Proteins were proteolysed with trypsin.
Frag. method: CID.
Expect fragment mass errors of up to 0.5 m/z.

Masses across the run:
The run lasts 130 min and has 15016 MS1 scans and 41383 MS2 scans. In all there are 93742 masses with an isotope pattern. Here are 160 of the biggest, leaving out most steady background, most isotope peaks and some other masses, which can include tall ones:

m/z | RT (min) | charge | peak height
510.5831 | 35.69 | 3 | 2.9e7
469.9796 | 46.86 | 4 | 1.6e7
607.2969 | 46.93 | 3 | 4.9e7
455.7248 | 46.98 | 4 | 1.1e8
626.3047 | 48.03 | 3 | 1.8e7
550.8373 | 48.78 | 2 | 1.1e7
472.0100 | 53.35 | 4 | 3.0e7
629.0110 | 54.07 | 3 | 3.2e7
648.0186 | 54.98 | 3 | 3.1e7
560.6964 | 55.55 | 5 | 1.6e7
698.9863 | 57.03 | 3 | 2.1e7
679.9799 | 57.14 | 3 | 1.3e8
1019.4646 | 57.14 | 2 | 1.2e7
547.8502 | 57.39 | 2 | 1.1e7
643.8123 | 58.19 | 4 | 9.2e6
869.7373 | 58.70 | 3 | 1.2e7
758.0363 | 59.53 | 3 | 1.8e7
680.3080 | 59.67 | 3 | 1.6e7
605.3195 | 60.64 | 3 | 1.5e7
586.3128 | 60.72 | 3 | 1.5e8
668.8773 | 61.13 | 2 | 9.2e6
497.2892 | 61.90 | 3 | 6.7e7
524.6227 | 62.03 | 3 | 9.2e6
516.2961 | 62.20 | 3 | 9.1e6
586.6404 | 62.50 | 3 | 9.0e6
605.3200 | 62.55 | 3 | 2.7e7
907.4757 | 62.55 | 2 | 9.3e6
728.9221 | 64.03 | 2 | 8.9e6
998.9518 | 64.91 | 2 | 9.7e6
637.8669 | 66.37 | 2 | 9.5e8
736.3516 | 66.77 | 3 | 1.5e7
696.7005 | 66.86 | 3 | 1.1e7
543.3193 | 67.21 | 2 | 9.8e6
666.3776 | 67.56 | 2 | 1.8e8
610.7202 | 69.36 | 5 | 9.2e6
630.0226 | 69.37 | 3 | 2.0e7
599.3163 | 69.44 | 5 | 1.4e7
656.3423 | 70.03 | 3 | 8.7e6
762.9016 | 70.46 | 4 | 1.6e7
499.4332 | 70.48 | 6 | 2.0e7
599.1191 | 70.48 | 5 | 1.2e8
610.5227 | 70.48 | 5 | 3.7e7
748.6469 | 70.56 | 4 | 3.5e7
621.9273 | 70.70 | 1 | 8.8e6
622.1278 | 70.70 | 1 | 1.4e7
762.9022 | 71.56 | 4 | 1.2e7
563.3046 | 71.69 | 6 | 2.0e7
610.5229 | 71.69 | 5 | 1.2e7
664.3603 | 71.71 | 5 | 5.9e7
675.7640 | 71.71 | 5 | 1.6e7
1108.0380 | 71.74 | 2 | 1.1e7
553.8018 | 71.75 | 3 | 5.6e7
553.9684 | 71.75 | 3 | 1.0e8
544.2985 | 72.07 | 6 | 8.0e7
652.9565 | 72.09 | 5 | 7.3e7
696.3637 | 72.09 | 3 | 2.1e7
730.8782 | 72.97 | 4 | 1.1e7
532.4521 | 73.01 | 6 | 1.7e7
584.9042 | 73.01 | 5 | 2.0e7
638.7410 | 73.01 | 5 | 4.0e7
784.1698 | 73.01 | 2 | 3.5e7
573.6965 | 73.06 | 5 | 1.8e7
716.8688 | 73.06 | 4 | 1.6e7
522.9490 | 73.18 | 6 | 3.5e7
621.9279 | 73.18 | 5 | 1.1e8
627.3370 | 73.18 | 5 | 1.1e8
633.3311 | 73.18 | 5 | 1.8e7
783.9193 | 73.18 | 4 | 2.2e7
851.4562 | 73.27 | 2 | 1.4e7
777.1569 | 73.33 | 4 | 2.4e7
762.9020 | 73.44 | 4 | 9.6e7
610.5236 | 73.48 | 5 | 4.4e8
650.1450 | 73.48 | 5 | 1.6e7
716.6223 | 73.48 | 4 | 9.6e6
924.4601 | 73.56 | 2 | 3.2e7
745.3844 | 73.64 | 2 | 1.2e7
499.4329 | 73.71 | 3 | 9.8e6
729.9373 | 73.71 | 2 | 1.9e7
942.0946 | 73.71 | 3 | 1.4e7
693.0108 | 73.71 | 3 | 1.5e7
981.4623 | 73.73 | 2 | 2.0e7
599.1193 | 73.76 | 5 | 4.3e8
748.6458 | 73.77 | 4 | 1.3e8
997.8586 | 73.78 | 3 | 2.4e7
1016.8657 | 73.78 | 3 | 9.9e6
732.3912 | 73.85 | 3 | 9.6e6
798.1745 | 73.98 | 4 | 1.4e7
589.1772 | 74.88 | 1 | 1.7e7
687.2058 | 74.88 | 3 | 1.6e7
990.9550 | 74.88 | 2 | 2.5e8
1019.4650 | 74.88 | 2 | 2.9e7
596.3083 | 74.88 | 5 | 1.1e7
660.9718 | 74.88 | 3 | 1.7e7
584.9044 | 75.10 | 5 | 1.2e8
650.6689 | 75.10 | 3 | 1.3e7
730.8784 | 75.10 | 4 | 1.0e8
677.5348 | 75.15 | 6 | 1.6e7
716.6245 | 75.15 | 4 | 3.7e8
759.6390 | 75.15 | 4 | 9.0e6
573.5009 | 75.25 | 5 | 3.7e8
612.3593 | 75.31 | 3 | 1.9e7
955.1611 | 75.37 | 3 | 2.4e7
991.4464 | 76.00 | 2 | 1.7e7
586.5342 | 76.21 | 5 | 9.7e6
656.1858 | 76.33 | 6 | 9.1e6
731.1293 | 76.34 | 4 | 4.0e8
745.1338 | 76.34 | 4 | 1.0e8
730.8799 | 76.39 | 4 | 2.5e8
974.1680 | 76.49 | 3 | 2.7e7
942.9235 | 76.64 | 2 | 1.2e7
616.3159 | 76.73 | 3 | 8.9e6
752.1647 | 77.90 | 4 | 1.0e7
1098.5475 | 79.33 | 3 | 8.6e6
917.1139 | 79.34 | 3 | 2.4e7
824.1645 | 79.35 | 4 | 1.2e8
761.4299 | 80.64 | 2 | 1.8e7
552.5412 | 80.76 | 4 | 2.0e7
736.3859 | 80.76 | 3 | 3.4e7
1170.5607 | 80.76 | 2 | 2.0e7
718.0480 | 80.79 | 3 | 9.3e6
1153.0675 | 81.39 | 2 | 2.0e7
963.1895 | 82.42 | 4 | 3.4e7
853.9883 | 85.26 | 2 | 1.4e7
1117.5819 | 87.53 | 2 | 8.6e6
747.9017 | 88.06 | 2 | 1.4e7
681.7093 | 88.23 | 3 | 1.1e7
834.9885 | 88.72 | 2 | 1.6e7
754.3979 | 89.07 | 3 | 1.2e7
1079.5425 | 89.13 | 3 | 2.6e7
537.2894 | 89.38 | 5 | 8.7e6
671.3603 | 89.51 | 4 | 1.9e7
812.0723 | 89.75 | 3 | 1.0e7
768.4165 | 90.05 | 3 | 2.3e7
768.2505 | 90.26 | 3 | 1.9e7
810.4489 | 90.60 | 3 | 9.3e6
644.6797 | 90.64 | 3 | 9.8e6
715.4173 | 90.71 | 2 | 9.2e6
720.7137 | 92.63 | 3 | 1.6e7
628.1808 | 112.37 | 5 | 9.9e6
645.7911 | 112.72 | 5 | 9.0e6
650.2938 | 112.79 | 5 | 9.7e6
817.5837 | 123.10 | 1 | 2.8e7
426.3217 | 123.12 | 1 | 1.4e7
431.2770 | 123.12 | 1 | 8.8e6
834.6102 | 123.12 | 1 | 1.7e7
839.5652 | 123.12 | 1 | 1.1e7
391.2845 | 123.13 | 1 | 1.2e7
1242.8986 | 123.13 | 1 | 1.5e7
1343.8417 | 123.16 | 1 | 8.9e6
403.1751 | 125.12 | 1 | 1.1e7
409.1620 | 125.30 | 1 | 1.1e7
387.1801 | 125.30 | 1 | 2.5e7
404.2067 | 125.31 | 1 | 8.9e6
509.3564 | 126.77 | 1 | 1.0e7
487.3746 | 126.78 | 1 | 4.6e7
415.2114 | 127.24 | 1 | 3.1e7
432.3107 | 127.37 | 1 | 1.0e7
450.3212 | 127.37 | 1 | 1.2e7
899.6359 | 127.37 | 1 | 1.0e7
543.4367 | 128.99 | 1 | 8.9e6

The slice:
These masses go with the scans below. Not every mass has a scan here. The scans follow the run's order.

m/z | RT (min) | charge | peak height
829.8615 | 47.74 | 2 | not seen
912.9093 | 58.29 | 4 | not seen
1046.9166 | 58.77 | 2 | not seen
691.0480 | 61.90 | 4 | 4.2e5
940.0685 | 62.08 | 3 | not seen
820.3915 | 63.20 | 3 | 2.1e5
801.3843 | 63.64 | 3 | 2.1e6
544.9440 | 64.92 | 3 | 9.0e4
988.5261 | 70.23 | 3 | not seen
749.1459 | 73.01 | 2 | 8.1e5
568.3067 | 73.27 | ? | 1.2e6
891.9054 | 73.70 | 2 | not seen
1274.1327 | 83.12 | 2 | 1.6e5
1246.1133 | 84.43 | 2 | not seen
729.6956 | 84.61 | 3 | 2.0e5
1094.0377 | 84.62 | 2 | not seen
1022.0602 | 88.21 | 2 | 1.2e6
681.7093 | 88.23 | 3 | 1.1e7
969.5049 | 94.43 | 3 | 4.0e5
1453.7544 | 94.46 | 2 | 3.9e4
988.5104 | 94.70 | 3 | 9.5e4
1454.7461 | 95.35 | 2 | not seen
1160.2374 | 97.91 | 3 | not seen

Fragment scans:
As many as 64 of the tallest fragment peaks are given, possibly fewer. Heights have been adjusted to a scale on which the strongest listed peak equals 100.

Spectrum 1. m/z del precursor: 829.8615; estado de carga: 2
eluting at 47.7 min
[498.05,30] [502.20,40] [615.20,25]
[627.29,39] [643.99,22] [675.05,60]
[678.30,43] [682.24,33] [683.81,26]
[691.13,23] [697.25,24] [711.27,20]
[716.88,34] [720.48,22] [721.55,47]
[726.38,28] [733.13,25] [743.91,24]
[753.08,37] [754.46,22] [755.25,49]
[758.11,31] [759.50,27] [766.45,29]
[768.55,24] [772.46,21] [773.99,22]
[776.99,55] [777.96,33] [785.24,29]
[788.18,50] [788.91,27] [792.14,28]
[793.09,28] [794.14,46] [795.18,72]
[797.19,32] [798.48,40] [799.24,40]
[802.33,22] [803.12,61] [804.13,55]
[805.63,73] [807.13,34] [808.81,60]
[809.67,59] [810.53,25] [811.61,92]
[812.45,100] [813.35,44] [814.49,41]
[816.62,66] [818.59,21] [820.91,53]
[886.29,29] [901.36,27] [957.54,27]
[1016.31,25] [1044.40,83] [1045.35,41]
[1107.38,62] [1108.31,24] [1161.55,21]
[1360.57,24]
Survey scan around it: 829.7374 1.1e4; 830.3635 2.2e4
Assignment: [Carbamidomethyl]-LESDISAQMEYC[Carbamidomethyl]R
Estimated confidence: unlikely
Peak labels: y8 = 1044.40, parent-H2O++ = 820.91, y8 isotope = 1045.35, b4 = 502.20, y4 = 627.29, y5 = 758.11, y3 = 498.05, y6 = 886.29, y7 = 957.54, b8 = 901.36, b5 = 615.20, b10 = 1161.55

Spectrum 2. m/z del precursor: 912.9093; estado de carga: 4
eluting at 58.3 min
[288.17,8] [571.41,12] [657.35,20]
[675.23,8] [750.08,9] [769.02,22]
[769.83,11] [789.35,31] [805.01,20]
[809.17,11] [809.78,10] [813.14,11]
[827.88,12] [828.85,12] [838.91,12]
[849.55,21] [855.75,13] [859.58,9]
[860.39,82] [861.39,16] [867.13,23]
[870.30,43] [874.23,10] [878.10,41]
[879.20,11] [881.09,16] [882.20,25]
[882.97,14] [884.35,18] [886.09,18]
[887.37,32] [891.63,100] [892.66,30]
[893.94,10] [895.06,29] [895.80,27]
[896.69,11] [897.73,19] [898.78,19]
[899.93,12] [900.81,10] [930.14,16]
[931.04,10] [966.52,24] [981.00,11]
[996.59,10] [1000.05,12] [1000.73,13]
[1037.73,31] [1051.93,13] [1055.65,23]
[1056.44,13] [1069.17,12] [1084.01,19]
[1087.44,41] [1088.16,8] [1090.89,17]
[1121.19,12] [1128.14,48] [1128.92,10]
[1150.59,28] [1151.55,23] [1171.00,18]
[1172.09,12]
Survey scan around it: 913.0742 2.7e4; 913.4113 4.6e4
Assignment: no confident match

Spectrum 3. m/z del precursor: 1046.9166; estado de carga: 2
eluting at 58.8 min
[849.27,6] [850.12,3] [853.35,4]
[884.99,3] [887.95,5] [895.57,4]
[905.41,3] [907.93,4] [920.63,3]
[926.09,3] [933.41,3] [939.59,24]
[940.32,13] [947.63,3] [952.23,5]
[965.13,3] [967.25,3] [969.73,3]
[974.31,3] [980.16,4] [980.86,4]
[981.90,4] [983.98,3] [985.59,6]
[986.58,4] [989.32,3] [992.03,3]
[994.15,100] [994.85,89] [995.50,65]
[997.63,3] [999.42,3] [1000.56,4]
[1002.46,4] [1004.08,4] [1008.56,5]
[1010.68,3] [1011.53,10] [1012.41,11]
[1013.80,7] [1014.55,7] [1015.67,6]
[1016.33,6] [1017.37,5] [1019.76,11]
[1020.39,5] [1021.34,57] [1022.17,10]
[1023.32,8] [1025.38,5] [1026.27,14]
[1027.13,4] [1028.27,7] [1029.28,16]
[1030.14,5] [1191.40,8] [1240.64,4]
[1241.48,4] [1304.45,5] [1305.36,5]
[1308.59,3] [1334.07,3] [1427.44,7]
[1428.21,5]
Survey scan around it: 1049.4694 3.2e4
Assignment: unassigned

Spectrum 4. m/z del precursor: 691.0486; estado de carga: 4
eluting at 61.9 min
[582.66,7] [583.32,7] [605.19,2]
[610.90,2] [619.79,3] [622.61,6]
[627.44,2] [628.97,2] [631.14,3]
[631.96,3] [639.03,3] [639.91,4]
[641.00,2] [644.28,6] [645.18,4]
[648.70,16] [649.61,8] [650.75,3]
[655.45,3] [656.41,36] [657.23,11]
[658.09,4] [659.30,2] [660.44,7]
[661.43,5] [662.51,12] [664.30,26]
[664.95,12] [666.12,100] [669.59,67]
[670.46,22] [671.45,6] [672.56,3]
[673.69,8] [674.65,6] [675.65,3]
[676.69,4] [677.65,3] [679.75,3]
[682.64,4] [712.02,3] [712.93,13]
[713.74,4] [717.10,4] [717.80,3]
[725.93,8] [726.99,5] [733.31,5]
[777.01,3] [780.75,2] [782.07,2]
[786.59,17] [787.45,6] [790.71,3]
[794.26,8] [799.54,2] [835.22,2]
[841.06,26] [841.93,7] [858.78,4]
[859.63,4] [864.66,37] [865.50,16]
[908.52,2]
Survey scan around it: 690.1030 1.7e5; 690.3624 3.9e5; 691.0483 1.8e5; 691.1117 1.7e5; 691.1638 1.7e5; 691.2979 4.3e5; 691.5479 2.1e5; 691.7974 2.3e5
Assignment: GLAYC[Carbamidomethyl]ETHYNQLFGDVC[Carbamidomethyl]FHC[Carbamidomethyl]NR
Estimated confidence: probable
Peak labels: b11++ = 669.59, y20+++ = 864.66, y15+++ or y10++ = 656.41, y19+++ = 841.06, y18+++ = 786.59, y11++ = 712.93

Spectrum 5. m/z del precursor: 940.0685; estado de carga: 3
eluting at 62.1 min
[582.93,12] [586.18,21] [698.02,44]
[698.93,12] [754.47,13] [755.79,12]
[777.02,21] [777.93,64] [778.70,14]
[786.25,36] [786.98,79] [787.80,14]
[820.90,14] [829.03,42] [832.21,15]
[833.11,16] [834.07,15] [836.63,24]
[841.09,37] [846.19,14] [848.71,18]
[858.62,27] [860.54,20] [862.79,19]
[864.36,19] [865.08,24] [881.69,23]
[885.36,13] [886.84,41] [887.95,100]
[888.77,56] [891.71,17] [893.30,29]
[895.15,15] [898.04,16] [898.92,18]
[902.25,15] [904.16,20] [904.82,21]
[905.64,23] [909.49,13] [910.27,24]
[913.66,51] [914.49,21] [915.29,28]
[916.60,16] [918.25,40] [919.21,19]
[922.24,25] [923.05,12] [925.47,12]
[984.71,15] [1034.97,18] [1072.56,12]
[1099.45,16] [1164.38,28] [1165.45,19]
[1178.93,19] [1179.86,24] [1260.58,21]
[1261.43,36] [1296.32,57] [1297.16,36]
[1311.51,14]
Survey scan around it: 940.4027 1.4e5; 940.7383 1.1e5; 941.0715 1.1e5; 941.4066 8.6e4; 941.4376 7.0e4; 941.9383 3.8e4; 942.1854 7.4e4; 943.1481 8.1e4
Assignment: [Carbamidomethyl]-GLAYC[Carbamidomethyl]ETHYNQLFGDVC[Carbamidomethyl]FHC[Carbamidomethyl]NR
Estimated confidence: likely
Peak labels: y20++ = 1296.32, b15++ = 913.66, b11++ = 698.02, y19+++ = 841.09, y6 = 893.30, y9 = 1164.38, y4 = 586.18, y12++ = 777.02, y19++ = 1260.58, y18++ = 1178.93, y9 isotope = 1165.45, y10 = 1311.51, b12++ = 754.47, y9++ = 582.93

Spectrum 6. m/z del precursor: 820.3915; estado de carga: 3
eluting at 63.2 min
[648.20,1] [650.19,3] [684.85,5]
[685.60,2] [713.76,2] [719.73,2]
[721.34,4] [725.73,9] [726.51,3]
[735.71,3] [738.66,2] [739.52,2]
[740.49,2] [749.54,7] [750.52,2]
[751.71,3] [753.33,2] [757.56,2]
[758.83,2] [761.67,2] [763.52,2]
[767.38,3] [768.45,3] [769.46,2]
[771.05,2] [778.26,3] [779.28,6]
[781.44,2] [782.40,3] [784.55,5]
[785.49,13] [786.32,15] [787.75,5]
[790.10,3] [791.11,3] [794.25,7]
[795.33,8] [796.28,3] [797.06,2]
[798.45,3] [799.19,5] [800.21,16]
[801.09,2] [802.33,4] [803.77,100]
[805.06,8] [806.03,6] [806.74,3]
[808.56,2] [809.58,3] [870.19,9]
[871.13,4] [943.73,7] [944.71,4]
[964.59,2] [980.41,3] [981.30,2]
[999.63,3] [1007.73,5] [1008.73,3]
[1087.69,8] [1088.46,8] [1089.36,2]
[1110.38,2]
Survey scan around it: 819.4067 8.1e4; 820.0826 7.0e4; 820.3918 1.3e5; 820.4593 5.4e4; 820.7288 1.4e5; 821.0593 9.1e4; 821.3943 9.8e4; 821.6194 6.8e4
Assignment: VWC[Carbamidomethyl]QFLQEGC[Carbamidomethyl]H[Carbamidomethyl]PLVTSAVDR
Estimated confidence: unlikely
Peak labels: b12++ = 800.21, y15++ = 870.19, y18+++ = 725.73, y18++ = 1087.69, b5 = 721.34

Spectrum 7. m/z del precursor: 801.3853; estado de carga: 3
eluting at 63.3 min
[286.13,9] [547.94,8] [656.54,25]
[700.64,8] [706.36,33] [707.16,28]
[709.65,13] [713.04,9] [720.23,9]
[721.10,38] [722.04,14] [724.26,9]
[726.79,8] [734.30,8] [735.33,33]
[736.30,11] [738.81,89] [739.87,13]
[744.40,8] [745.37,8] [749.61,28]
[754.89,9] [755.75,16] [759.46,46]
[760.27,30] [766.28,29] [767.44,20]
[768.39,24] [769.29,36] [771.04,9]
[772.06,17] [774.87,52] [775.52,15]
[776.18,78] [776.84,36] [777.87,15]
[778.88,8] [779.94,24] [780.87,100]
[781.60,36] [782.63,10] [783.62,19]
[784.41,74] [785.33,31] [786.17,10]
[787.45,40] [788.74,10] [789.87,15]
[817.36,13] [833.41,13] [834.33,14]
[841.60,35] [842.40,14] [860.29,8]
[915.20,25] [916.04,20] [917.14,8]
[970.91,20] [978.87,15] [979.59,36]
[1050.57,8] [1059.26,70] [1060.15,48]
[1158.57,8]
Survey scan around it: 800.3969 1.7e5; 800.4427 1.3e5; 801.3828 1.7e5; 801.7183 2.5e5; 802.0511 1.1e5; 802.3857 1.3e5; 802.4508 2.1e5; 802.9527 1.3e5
Assignment: VWC[Carbamidomethyl]QFLQEGC[Carbamidomethyl]HPLVTSAVDR
Estimated confidence: probable
Peak labels: y18++ = 1059.26, y13++ = 721.10, y15++ = 841.60, y18+++ = 706.36, y16++ = 915.20, y12++ = 656.54, b12++ = 772.06, y17++ = 978.87, b6 = 834.33, b6-NH3 = 817.36, b2 = 286.13, y8 = 860.29, y10++ = 547.94

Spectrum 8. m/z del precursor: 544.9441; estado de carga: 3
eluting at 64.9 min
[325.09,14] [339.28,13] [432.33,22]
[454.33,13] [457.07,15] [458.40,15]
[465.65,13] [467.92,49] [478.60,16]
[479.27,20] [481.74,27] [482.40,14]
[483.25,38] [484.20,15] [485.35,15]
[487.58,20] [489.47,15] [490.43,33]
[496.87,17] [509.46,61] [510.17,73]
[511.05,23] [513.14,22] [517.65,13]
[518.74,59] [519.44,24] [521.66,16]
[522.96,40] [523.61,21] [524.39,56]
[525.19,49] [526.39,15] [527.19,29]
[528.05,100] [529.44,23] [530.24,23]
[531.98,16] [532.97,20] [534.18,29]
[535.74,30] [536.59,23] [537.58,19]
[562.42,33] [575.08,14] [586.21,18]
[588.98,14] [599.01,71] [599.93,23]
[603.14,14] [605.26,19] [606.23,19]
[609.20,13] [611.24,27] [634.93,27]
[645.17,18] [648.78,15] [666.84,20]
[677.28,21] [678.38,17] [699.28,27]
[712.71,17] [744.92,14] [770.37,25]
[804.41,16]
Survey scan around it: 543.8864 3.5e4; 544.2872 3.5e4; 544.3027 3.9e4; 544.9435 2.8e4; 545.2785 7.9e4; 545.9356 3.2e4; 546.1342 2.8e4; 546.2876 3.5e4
Assignment: [Carbamidomethyl]-SPQHGLWALEFYK
Estimated confidence: unlikely
Next best: SPQH[Carbamidomethyl]GLWALEFYK [unlikely]
Peak labels (best match): b9++ = 524.39, b8++ = 467.92, y5 = 699.28, y6 = 770.37, b7++ = 432.33, b6 = 677.28, y4 = 586.21, b10++ = 588.98, y12++ = 744.92, b6++ = 339.28

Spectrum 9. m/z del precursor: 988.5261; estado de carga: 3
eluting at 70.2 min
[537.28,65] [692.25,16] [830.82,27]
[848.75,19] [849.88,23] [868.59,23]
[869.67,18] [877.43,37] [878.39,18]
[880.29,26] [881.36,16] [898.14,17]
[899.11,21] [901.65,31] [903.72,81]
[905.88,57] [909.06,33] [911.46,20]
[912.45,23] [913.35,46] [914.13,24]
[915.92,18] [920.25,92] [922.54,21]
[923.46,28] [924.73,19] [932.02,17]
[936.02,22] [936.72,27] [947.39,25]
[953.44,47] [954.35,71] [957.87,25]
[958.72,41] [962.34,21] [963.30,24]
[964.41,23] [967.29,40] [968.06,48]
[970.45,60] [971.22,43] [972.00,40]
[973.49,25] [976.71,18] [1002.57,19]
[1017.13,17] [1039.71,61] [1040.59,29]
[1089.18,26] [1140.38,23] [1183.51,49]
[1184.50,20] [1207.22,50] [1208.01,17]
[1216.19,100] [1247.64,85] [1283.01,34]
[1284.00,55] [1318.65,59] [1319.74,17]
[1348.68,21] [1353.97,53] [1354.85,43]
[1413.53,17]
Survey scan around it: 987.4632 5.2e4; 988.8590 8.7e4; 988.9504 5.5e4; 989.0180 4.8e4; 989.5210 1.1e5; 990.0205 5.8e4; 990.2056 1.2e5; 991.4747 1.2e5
Assignment: [Carbamidomethyl]-LSAAAQSTVYAFSARPLTGGEPVSLGSLR
Estimated confidence: unlikely
Peak labels: y24++ = 1247.64, y20++ = 1039.71, y26++ = 1318.65, y27++ = 1353.97, y23++ = 1183.51, y25++ = 1283.01, y21++ = 1089.18, b18++ = 947.39, y18++ = 922.54, y28+++ = 932.02, y14++ = 692.25

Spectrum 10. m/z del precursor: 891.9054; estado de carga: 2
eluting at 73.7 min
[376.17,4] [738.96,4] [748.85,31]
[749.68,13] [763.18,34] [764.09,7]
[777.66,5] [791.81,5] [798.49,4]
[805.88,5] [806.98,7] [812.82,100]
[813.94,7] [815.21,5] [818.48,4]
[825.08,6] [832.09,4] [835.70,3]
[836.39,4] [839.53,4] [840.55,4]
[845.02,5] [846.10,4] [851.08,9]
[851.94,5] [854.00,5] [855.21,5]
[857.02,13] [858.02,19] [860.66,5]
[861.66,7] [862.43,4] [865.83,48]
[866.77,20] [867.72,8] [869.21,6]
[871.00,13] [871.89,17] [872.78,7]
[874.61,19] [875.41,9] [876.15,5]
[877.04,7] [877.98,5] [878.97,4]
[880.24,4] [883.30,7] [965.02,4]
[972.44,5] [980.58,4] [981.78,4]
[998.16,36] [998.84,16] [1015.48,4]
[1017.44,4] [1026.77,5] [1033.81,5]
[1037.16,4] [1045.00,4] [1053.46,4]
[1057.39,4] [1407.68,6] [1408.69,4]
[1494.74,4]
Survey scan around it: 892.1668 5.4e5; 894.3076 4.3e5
Assignment: C[Carbamidomethyl]QSPYSFDEFVLYK
Estimated confidence: possible
Peak labels: y11 = 1407.68, b3 = 376.17, y12 = 1494.74, y11 isotope = 1408.69, y6 = 798.49

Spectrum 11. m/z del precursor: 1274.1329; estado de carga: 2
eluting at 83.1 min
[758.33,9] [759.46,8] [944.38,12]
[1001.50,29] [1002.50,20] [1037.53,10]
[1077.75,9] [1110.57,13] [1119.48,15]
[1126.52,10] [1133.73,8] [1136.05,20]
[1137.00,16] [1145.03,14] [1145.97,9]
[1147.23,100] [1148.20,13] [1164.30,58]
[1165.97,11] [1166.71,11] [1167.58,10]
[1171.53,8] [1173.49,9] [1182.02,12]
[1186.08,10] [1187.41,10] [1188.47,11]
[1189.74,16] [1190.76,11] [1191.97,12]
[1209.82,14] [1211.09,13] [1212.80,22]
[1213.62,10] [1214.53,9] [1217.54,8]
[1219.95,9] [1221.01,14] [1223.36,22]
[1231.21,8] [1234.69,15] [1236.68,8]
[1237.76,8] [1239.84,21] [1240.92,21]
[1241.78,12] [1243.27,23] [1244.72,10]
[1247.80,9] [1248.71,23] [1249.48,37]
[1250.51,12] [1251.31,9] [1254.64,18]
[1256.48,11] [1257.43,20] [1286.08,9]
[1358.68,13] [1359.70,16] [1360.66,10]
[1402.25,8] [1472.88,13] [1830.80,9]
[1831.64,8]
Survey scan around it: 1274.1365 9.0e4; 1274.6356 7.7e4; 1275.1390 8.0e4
Assignment: LGRLC[Carbamidomethyl]TENLMKPGTREC[Carbamidomethyl]DQLR
Estimated confidence: likely
Peak labels: y11 = 1359.70, b8 = 944.38, b10 = 1188.47, y11 isotope = 1360.66, y8 = 1077.75, b10-NH3 = 1171.53

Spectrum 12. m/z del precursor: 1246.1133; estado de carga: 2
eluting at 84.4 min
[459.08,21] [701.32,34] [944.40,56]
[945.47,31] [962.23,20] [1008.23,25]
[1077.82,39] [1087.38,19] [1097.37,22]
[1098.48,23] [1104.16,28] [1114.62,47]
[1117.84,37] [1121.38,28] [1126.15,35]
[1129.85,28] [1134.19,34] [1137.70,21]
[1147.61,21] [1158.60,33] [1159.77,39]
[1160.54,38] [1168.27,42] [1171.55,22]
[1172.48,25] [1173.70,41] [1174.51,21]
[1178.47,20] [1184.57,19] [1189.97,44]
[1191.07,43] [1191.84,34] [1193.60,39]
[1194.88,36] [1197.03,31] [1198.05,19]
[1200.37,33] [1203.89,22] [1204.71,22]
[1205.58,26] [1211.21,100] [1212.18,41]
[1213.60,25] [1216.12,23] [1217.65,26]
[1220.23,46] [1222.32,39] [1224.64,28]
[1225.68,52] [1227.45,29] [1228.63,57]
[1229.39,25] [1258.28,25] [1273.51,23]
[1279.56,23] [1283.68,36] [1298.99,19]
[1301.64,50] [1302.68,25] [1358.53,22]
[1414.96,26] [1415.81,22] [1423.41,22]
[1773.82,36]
Assignment: QEAFLEN[Deamidated]EDLGNSVGSVEALLQK
Estimated confidence: unlikely
Next best: QEAFLENEDLGN[Deamidated]SVGSVEALLQK [unlikely]; QEAFLENEDLGNSVGSVEALLQ[Deamidated]K [unlikely]; Q[Deamidated]EAFLENEDLGNSVGSVEALLQK [unlikely]
Peak labels (best match): y9 = 944.40, y13 = 1301.64, y21++ = 1117.84, y17 = 1773.82, y6 = 701.32, y9 isotope = 945.47, y13 isotope = 1302.68, b10-H2O = 1172.48, b4-NH3 = 459.08, b8 = 962.23

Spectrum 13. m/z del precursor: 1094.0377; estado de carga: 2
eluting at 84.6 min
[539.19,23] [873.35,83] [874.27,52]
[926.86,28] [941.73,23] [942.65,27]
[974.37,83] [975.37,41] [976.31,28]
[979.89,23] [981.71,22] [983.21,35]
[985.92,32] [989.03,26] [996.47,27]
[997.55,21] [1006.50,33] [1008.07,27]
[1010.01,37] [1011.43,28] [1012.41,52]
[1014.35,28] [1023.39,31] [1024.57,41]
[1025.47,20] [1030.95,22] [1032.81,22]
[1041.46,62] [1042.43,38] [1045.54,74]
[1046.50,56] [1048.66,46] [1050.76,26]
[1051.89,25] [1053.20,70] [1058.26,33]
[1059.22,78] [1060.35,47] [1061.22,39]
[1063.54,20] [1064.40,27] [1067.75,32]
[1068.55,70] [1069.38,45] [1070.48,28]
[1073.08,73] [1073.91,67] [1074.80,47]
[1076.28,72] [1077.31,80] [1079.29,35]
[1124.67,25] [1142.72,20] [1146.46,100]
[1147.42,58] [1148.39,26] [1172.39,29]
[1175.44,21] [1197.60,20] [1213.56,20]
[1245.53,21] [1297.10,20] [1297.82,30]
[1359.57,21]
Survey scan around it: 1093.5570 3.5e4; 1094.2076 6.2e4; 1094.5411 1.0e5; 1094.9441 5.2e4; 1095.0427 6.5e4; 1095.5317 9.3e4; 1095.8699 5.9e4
Assignment: LWEGLTELVTATGNYSNYR
Estimated confidence: probable
Peak labels: y10 = 1146.46, y7 = 873.35, y8 = 974.37, y9 = 1045.54, b9 = 1041.46, y10 isotope = 1147.42, y9 isotope = 1046.50, y7 isotope = 874.27, y8 isotope = 975.37, b9 isotope = 1042.43, y4 = 539.19, y11 = 1245.53, b11 = 1213.56

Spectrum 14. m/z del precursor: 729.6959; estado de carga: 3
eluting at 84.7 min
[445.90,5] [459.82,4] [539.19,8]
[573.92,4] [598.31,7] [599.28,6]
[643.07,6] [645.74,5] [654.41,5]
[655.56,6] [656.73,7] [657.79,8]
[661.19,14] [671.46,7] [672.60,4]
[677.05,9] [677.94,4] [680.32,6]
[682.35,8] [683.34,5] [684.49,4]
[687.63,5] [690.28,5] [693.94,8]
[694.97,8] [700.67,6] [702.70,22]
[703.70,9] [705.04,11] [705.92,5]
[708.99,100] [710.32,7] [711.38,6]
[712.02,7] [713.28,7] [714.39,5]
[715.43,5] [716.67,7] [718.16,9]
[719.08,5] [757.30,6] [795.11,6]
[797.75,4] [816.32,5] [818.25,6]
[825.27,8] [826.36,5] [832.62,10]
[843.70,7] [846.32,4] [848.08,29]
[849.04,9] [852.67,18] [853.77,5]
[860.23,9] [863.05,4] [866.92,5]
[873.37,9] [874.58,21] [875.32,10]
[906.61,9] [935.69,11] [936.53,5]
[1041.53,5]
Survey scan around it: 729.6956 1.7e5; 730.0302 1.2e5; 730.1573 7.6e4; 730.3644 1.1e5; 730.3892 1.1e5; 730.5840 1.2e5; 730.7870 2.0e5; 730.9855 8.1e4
The same neutral mass as scan 13, at another charge and at about the same time. Recurring here: scan 13's b9, y4 and y7.
Assignment: LWEGLTELVTATGNYSNYR
Estimated confidence: probable
Peak labels: y7 = 873.37, y4 = 539.19, b9 = 1041.53, y6 = 816.32

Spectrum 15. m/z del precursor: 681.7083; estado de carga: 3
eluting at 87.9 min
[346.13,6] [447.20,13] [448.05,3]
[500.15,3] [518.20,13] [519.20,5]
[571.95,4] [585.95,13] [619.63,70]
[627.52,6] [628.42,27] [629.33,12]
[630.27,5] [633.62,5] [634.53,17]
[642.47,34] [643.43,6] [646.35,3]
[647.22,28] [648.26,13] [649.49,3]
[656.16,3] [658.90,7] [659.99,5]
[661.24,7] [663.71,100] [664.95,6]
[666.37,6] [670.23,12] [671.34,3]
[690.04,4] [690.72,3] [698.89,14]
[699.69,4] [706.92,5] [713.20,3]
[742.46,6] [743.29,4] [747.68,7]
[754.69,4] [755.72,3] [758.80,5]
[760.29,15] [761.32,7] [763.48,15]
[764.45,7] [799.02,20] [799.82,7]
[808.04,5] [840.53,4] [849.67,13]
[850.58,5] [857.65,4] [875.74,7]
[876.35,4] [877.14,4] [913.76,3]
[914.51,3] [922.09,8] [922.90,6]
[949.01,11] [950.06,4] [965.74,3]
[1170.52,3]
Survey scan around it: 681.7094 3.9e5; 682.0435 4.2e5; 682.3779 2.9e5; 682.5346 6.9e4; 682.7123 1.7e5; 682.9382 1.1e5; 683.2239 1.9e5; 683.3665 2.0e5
Assignment: LSEVANLWKELLEATAQK
Estimated confidence: confident
Peak labels: b11++ = 642.47, y6 = 647.22, b14++ or y14-H2O++ = 799.02, y7 = 760.29, b13++ or y13-H2O++ = 763.48, b12++ = 698.89, y5 = 518.20, b15++ = 849.67, b10++ = 585.95, y6 isotope = 648.26, y4 = 447.20, b17++ = 949.01, y16++ = 922.09, y7 isotope = 761.32, y11++ = 658.90, y3 = 346.13, y14++ = 808.04, y5 isotope = 519.20, b10 = 1170.52, y4 isotope = 448.05

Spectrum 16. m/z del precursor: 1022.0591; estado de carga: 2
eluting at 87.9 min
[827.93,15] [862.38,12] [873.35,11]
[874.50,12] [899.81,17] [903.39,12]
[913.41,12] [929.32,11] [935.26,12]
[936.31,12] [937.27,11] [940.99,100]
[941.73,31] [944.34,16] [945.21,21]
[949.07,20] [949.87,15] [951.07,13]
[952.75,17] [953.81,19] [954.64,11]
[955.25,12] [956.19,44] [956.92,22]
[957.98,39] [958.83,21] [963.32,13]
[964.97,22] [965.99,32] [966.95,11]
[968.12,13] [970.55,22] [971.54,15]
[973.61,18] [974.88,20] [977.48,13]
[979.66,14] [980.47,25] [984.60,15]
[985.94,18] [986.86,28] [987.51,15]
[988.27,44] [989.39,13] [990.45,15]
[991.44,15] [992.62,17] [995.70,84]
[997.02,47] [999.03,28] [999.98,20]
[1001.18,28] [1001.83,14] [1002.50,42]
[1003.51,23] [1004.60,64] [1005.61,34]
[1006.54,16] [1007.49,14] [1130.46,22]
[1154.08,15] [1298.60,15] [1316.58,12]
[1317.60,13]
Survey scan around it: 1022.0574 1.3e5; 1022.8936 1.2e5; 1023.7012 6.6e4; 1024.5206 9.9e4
Assignment: LSEVANLWKELLEATAQK
Estimated confidence: probable
Peak labels: y9 = 1002.50, y17++ = 965.99, y9 isotope = 1003.51, b8 = 913.41, y11 = 1316.58, y8 = 873.35

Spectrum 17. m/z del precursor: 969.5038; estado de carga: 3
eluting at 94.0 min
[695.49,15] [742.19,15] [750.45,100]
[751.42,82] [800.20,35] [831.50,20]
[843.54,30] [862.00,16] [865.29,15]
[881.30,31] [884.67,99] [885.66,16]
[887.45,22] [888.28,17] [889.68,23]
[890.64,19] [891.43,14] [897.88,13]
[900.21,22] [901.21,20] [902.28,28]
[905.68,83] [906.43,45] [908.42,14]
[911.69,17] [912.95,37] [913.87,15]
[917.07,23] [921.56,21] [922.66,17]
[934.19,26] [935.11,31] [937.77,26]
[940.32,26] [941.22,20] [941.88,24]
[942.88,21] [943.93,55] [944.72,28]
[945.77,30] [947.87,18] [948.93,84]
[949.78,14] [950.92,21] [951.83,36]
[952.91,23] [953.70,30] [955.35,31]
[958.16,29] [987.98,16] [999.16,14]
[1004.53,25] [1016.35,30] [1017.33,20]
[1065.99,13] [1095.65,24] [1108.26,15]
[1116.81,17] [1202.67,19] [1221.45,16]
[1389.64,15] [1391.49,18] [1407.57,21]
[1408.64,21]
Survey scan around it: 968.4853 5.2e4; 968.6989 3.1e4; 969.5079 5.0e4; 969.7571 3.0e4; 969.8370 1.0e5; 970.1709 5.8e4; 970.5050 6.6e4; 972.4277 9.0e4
Assignment: GLYGINEDVFLSVPC[Carbamidomethyl]ILGQNGISDVVK
Estimated confidence: probable
Peak labels: y14++ = 750.45, y15++ = 800.20, b17++ = 945.77, y10 = 1016.35, y16++ = 843.54, b20++ = 1095.65, b16++ = 889.68, y17++ = 900.21, b13 isotope = 1408.64, b13 = 1407.57, y10 isotope = 1017.33, y8 = 831.50

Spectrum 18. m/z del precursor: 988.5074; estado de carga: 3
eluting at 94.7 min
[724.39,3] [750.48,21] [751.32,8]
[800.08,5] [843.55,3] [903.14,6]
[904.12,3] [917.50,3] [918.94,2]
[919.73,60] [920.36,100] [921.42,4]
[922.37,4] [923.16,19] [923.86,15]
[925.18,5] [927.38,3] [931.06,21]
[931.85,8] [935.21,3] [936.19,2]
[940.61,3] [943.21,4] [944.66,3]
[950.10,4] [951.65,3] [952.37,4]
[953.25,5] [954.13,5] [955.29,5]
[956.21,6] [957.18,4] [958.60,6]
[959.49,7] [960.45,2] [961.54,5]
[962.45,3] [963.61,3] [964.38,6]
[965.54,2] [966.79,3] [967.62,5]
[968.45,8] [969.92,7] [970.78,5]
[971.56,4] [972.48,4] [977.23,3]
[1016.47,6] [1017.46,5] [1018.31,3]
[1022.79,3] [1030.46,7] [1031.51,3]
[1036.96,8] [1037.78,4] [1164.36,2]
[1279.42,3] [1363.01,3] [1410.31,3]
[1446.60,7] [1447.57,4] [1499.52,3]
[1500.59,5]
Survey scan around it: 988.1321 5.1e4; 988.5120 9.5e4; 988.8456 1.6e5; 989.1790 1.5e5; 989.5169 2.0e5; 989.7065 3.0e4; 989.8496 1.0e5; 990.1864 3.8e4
Assignment: [Carbamidomethyl]-GLYGINEDVFLSVPC[Carbamidomethyl]ILGQNGISDVVK
Estimated confidence: possible
Peak labels: b8 = 919.73, y14++ = 750.48, y9 = 959.49, y10 = 1016.47, y9 isotope = 960.45

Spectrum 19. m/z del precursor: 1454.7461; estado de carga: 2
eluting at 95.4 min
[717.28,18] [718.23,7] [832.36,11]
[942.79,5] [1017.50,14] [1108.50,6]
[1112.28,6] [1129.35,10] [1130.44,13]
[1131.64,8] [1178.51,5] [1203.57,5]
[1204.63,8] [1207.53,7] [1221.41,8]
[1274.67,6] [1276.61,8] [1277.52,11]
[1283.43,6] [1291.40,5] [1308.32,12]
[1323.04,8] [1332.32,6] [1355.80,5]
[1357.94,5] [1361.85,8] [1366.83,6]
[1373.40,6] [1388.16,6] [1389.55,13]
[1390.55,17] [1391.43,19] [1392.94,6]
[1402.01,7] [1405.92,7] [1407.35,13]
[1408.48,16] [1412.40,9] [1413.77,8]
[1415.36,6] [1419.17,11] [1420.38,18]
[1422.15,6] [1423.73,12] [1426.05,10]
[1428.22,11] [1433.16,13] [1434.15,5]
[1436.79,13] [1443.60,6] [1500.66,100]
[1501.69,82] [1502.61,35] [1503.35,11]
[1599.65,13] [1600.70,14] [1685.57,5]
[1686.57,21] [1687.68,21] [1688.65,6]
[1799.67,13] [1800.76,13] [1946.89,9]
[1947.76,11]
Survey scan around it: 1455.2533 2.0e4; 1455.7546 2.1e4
Assignment: GLYGINEDVFLSVPC[Carbamidomethyl]ILGQN[Deamidated]GISDVVK via the M+1 peak
Estimated confidence: probable
Peak labels: y14 = 1500.66, y14 isotope = 1501.69, y16 = 1686.57, y16 isotope = 1687.68, y7 = 717.28, b13-NH3 = 1390.55, y10 = 1017.50, y15 isotope = 1600.70, y11 = 1130.44, y17 isotope = 1800.76, b13 = 1407.35, y15 = 1599.65, b13-H2O = 1389.55, y17 = 1799.67, b12 = 1308.32, y8 = 832.36, y26++ = 1426.05, y18 = 1946.89, b11 = 1221.41, y11 isotope = 1131.64, y7 isotope = 718.23, b10 = 1108.50, b11-H2O = 1203.57, b12-NH3 = 1291.40

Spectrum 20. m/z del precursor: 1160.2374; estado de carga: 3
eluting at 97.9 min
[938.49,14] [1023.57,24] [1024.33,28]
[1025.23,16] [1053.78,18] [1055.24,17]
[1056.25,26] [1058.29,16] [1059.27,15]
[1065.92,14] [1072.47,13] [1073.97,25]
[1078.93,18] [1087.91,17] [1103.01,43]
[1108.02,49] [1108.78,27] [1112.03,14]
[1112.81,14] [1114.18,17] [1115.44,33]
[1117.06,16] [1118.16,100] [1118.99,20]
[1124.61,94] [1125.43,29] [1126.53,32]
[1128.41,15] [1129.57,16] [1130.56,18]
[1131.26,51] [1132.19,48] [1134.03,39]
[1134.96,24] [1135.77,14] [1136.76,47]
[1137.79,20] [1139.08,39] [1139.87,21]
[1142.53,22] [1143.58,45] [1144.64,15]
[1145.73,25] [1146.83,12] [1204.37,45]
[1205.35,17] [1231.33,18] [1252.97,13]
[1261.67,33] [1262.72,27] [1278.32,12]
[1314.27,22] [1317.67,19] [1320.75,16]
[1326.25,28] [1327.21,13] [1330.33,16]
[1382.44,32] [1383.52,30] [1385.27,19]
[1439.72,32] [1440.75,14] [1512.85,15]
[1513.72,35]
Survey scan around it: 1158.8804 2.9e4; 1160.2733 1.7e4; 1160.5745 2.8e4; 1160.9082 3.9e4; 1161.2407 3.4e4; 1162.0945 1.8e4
Assignment: [Carbamidomethyl]-APNDFNLQDFNVGDYIQAVLDRNLAENISR
Estimated confidence: unlikely
Next best: APND[Carbamidomethyl]FNLQDFNVGDYIQAVLDRNLAENISR [unlikely]
Peak labels (best match): y21++ or b21++ = 1204.37, y22++ = 1261.67, y24++ = 1382.44, y25++ = 1439.72, y18++ = 1024.33, y20++ = 1130.56, y26++ = 1512.85, b9 or y9 = 1072.47

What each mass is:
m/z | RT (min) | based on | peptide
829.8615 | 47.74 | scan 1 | [Carbamidomethyl]-LESDISAQMEYC[Carbamidomethyl]R (only a guess)
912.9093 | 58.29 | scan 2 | unknown
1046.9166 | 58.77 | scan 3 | unknown
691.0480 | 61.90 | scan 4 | GLAYC[Carbamidomethyl]ETHYNQLFGDVC[Carbamidomethyl]FHC[Carbamidomethyl]NR
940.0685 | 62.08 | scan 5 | [Carbamidomethyl]-GLAYC[Carbamidomethyl]ETHYNQLFGDVC[Carbamidomethyl]FHC[Carbamidomethyl]NR (uncertain)
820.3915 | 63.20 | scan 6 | VWC[Carbamidomethyl]QFLQEGC[Carbamidomethyl]H[Carbamidomethyl]PLVTSAVDR (only a guess)
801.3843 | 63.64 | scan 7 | VWC[Carbamidomethyl]QFLQEGC[Carbamidomethyl]HPLVTSAVDR
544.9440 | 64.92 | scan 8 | [Carbamidomethyl]-SPQHGLWALEFYK (only a guess)
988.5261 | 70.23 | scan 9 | [Carbamidomethyl]-LSAAAQSTVYAFSARPLTGGEPVSLGSLR (only a guess)
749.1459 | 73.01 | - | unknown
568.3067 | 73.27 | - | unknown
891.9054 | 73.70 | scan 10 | C[Carbamidomethyl]QSPYSFDEFVLYK (uncertain)
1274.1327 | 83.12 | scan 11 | LGRLC[Carbamidomethyl]TENLMKPGTREC[Carbamidomethyl]DQLR (uncertain)
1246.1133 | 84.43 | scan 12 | QEAFLEN[Deamidated]EDLGNSVGSVEALLQK (only a guess)
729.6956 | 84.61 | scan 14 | LWEGLTELVTATGNYSNYR
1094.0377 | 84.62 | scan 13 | LWEGLTELVTATGNYSNYR
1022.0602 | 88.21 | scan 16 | LSEVANLWKELLEATAQK
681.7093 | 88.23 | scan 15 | LSEVANLWKELLEATAQK
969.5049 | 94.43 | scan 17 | GLYGINEDVFLSVPC[Carbamidomethyl]ILGQNGISDVVK
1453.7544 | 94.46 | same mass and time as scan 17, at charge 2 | GLYGINEDVFLSVPC[Carbamidomethyl]ILGQNGISDVVK
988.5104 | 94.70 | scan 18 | [Carbamidomethyl]-GLYGINEDVFLSVPC[Carbamidomethyl]ILGQNGISDVVK (only a guess)
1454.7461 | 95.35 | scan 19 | GLYGINEDVFLSVPC[Carbamidomethyl]ILGQN[Deamidated]GISDVVK via the M+1 peak
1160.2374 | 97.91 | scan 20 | [Carbamidomethyl]-APNDFNLQDFNVGDYIQAVLDRNLAENISR (only a guess)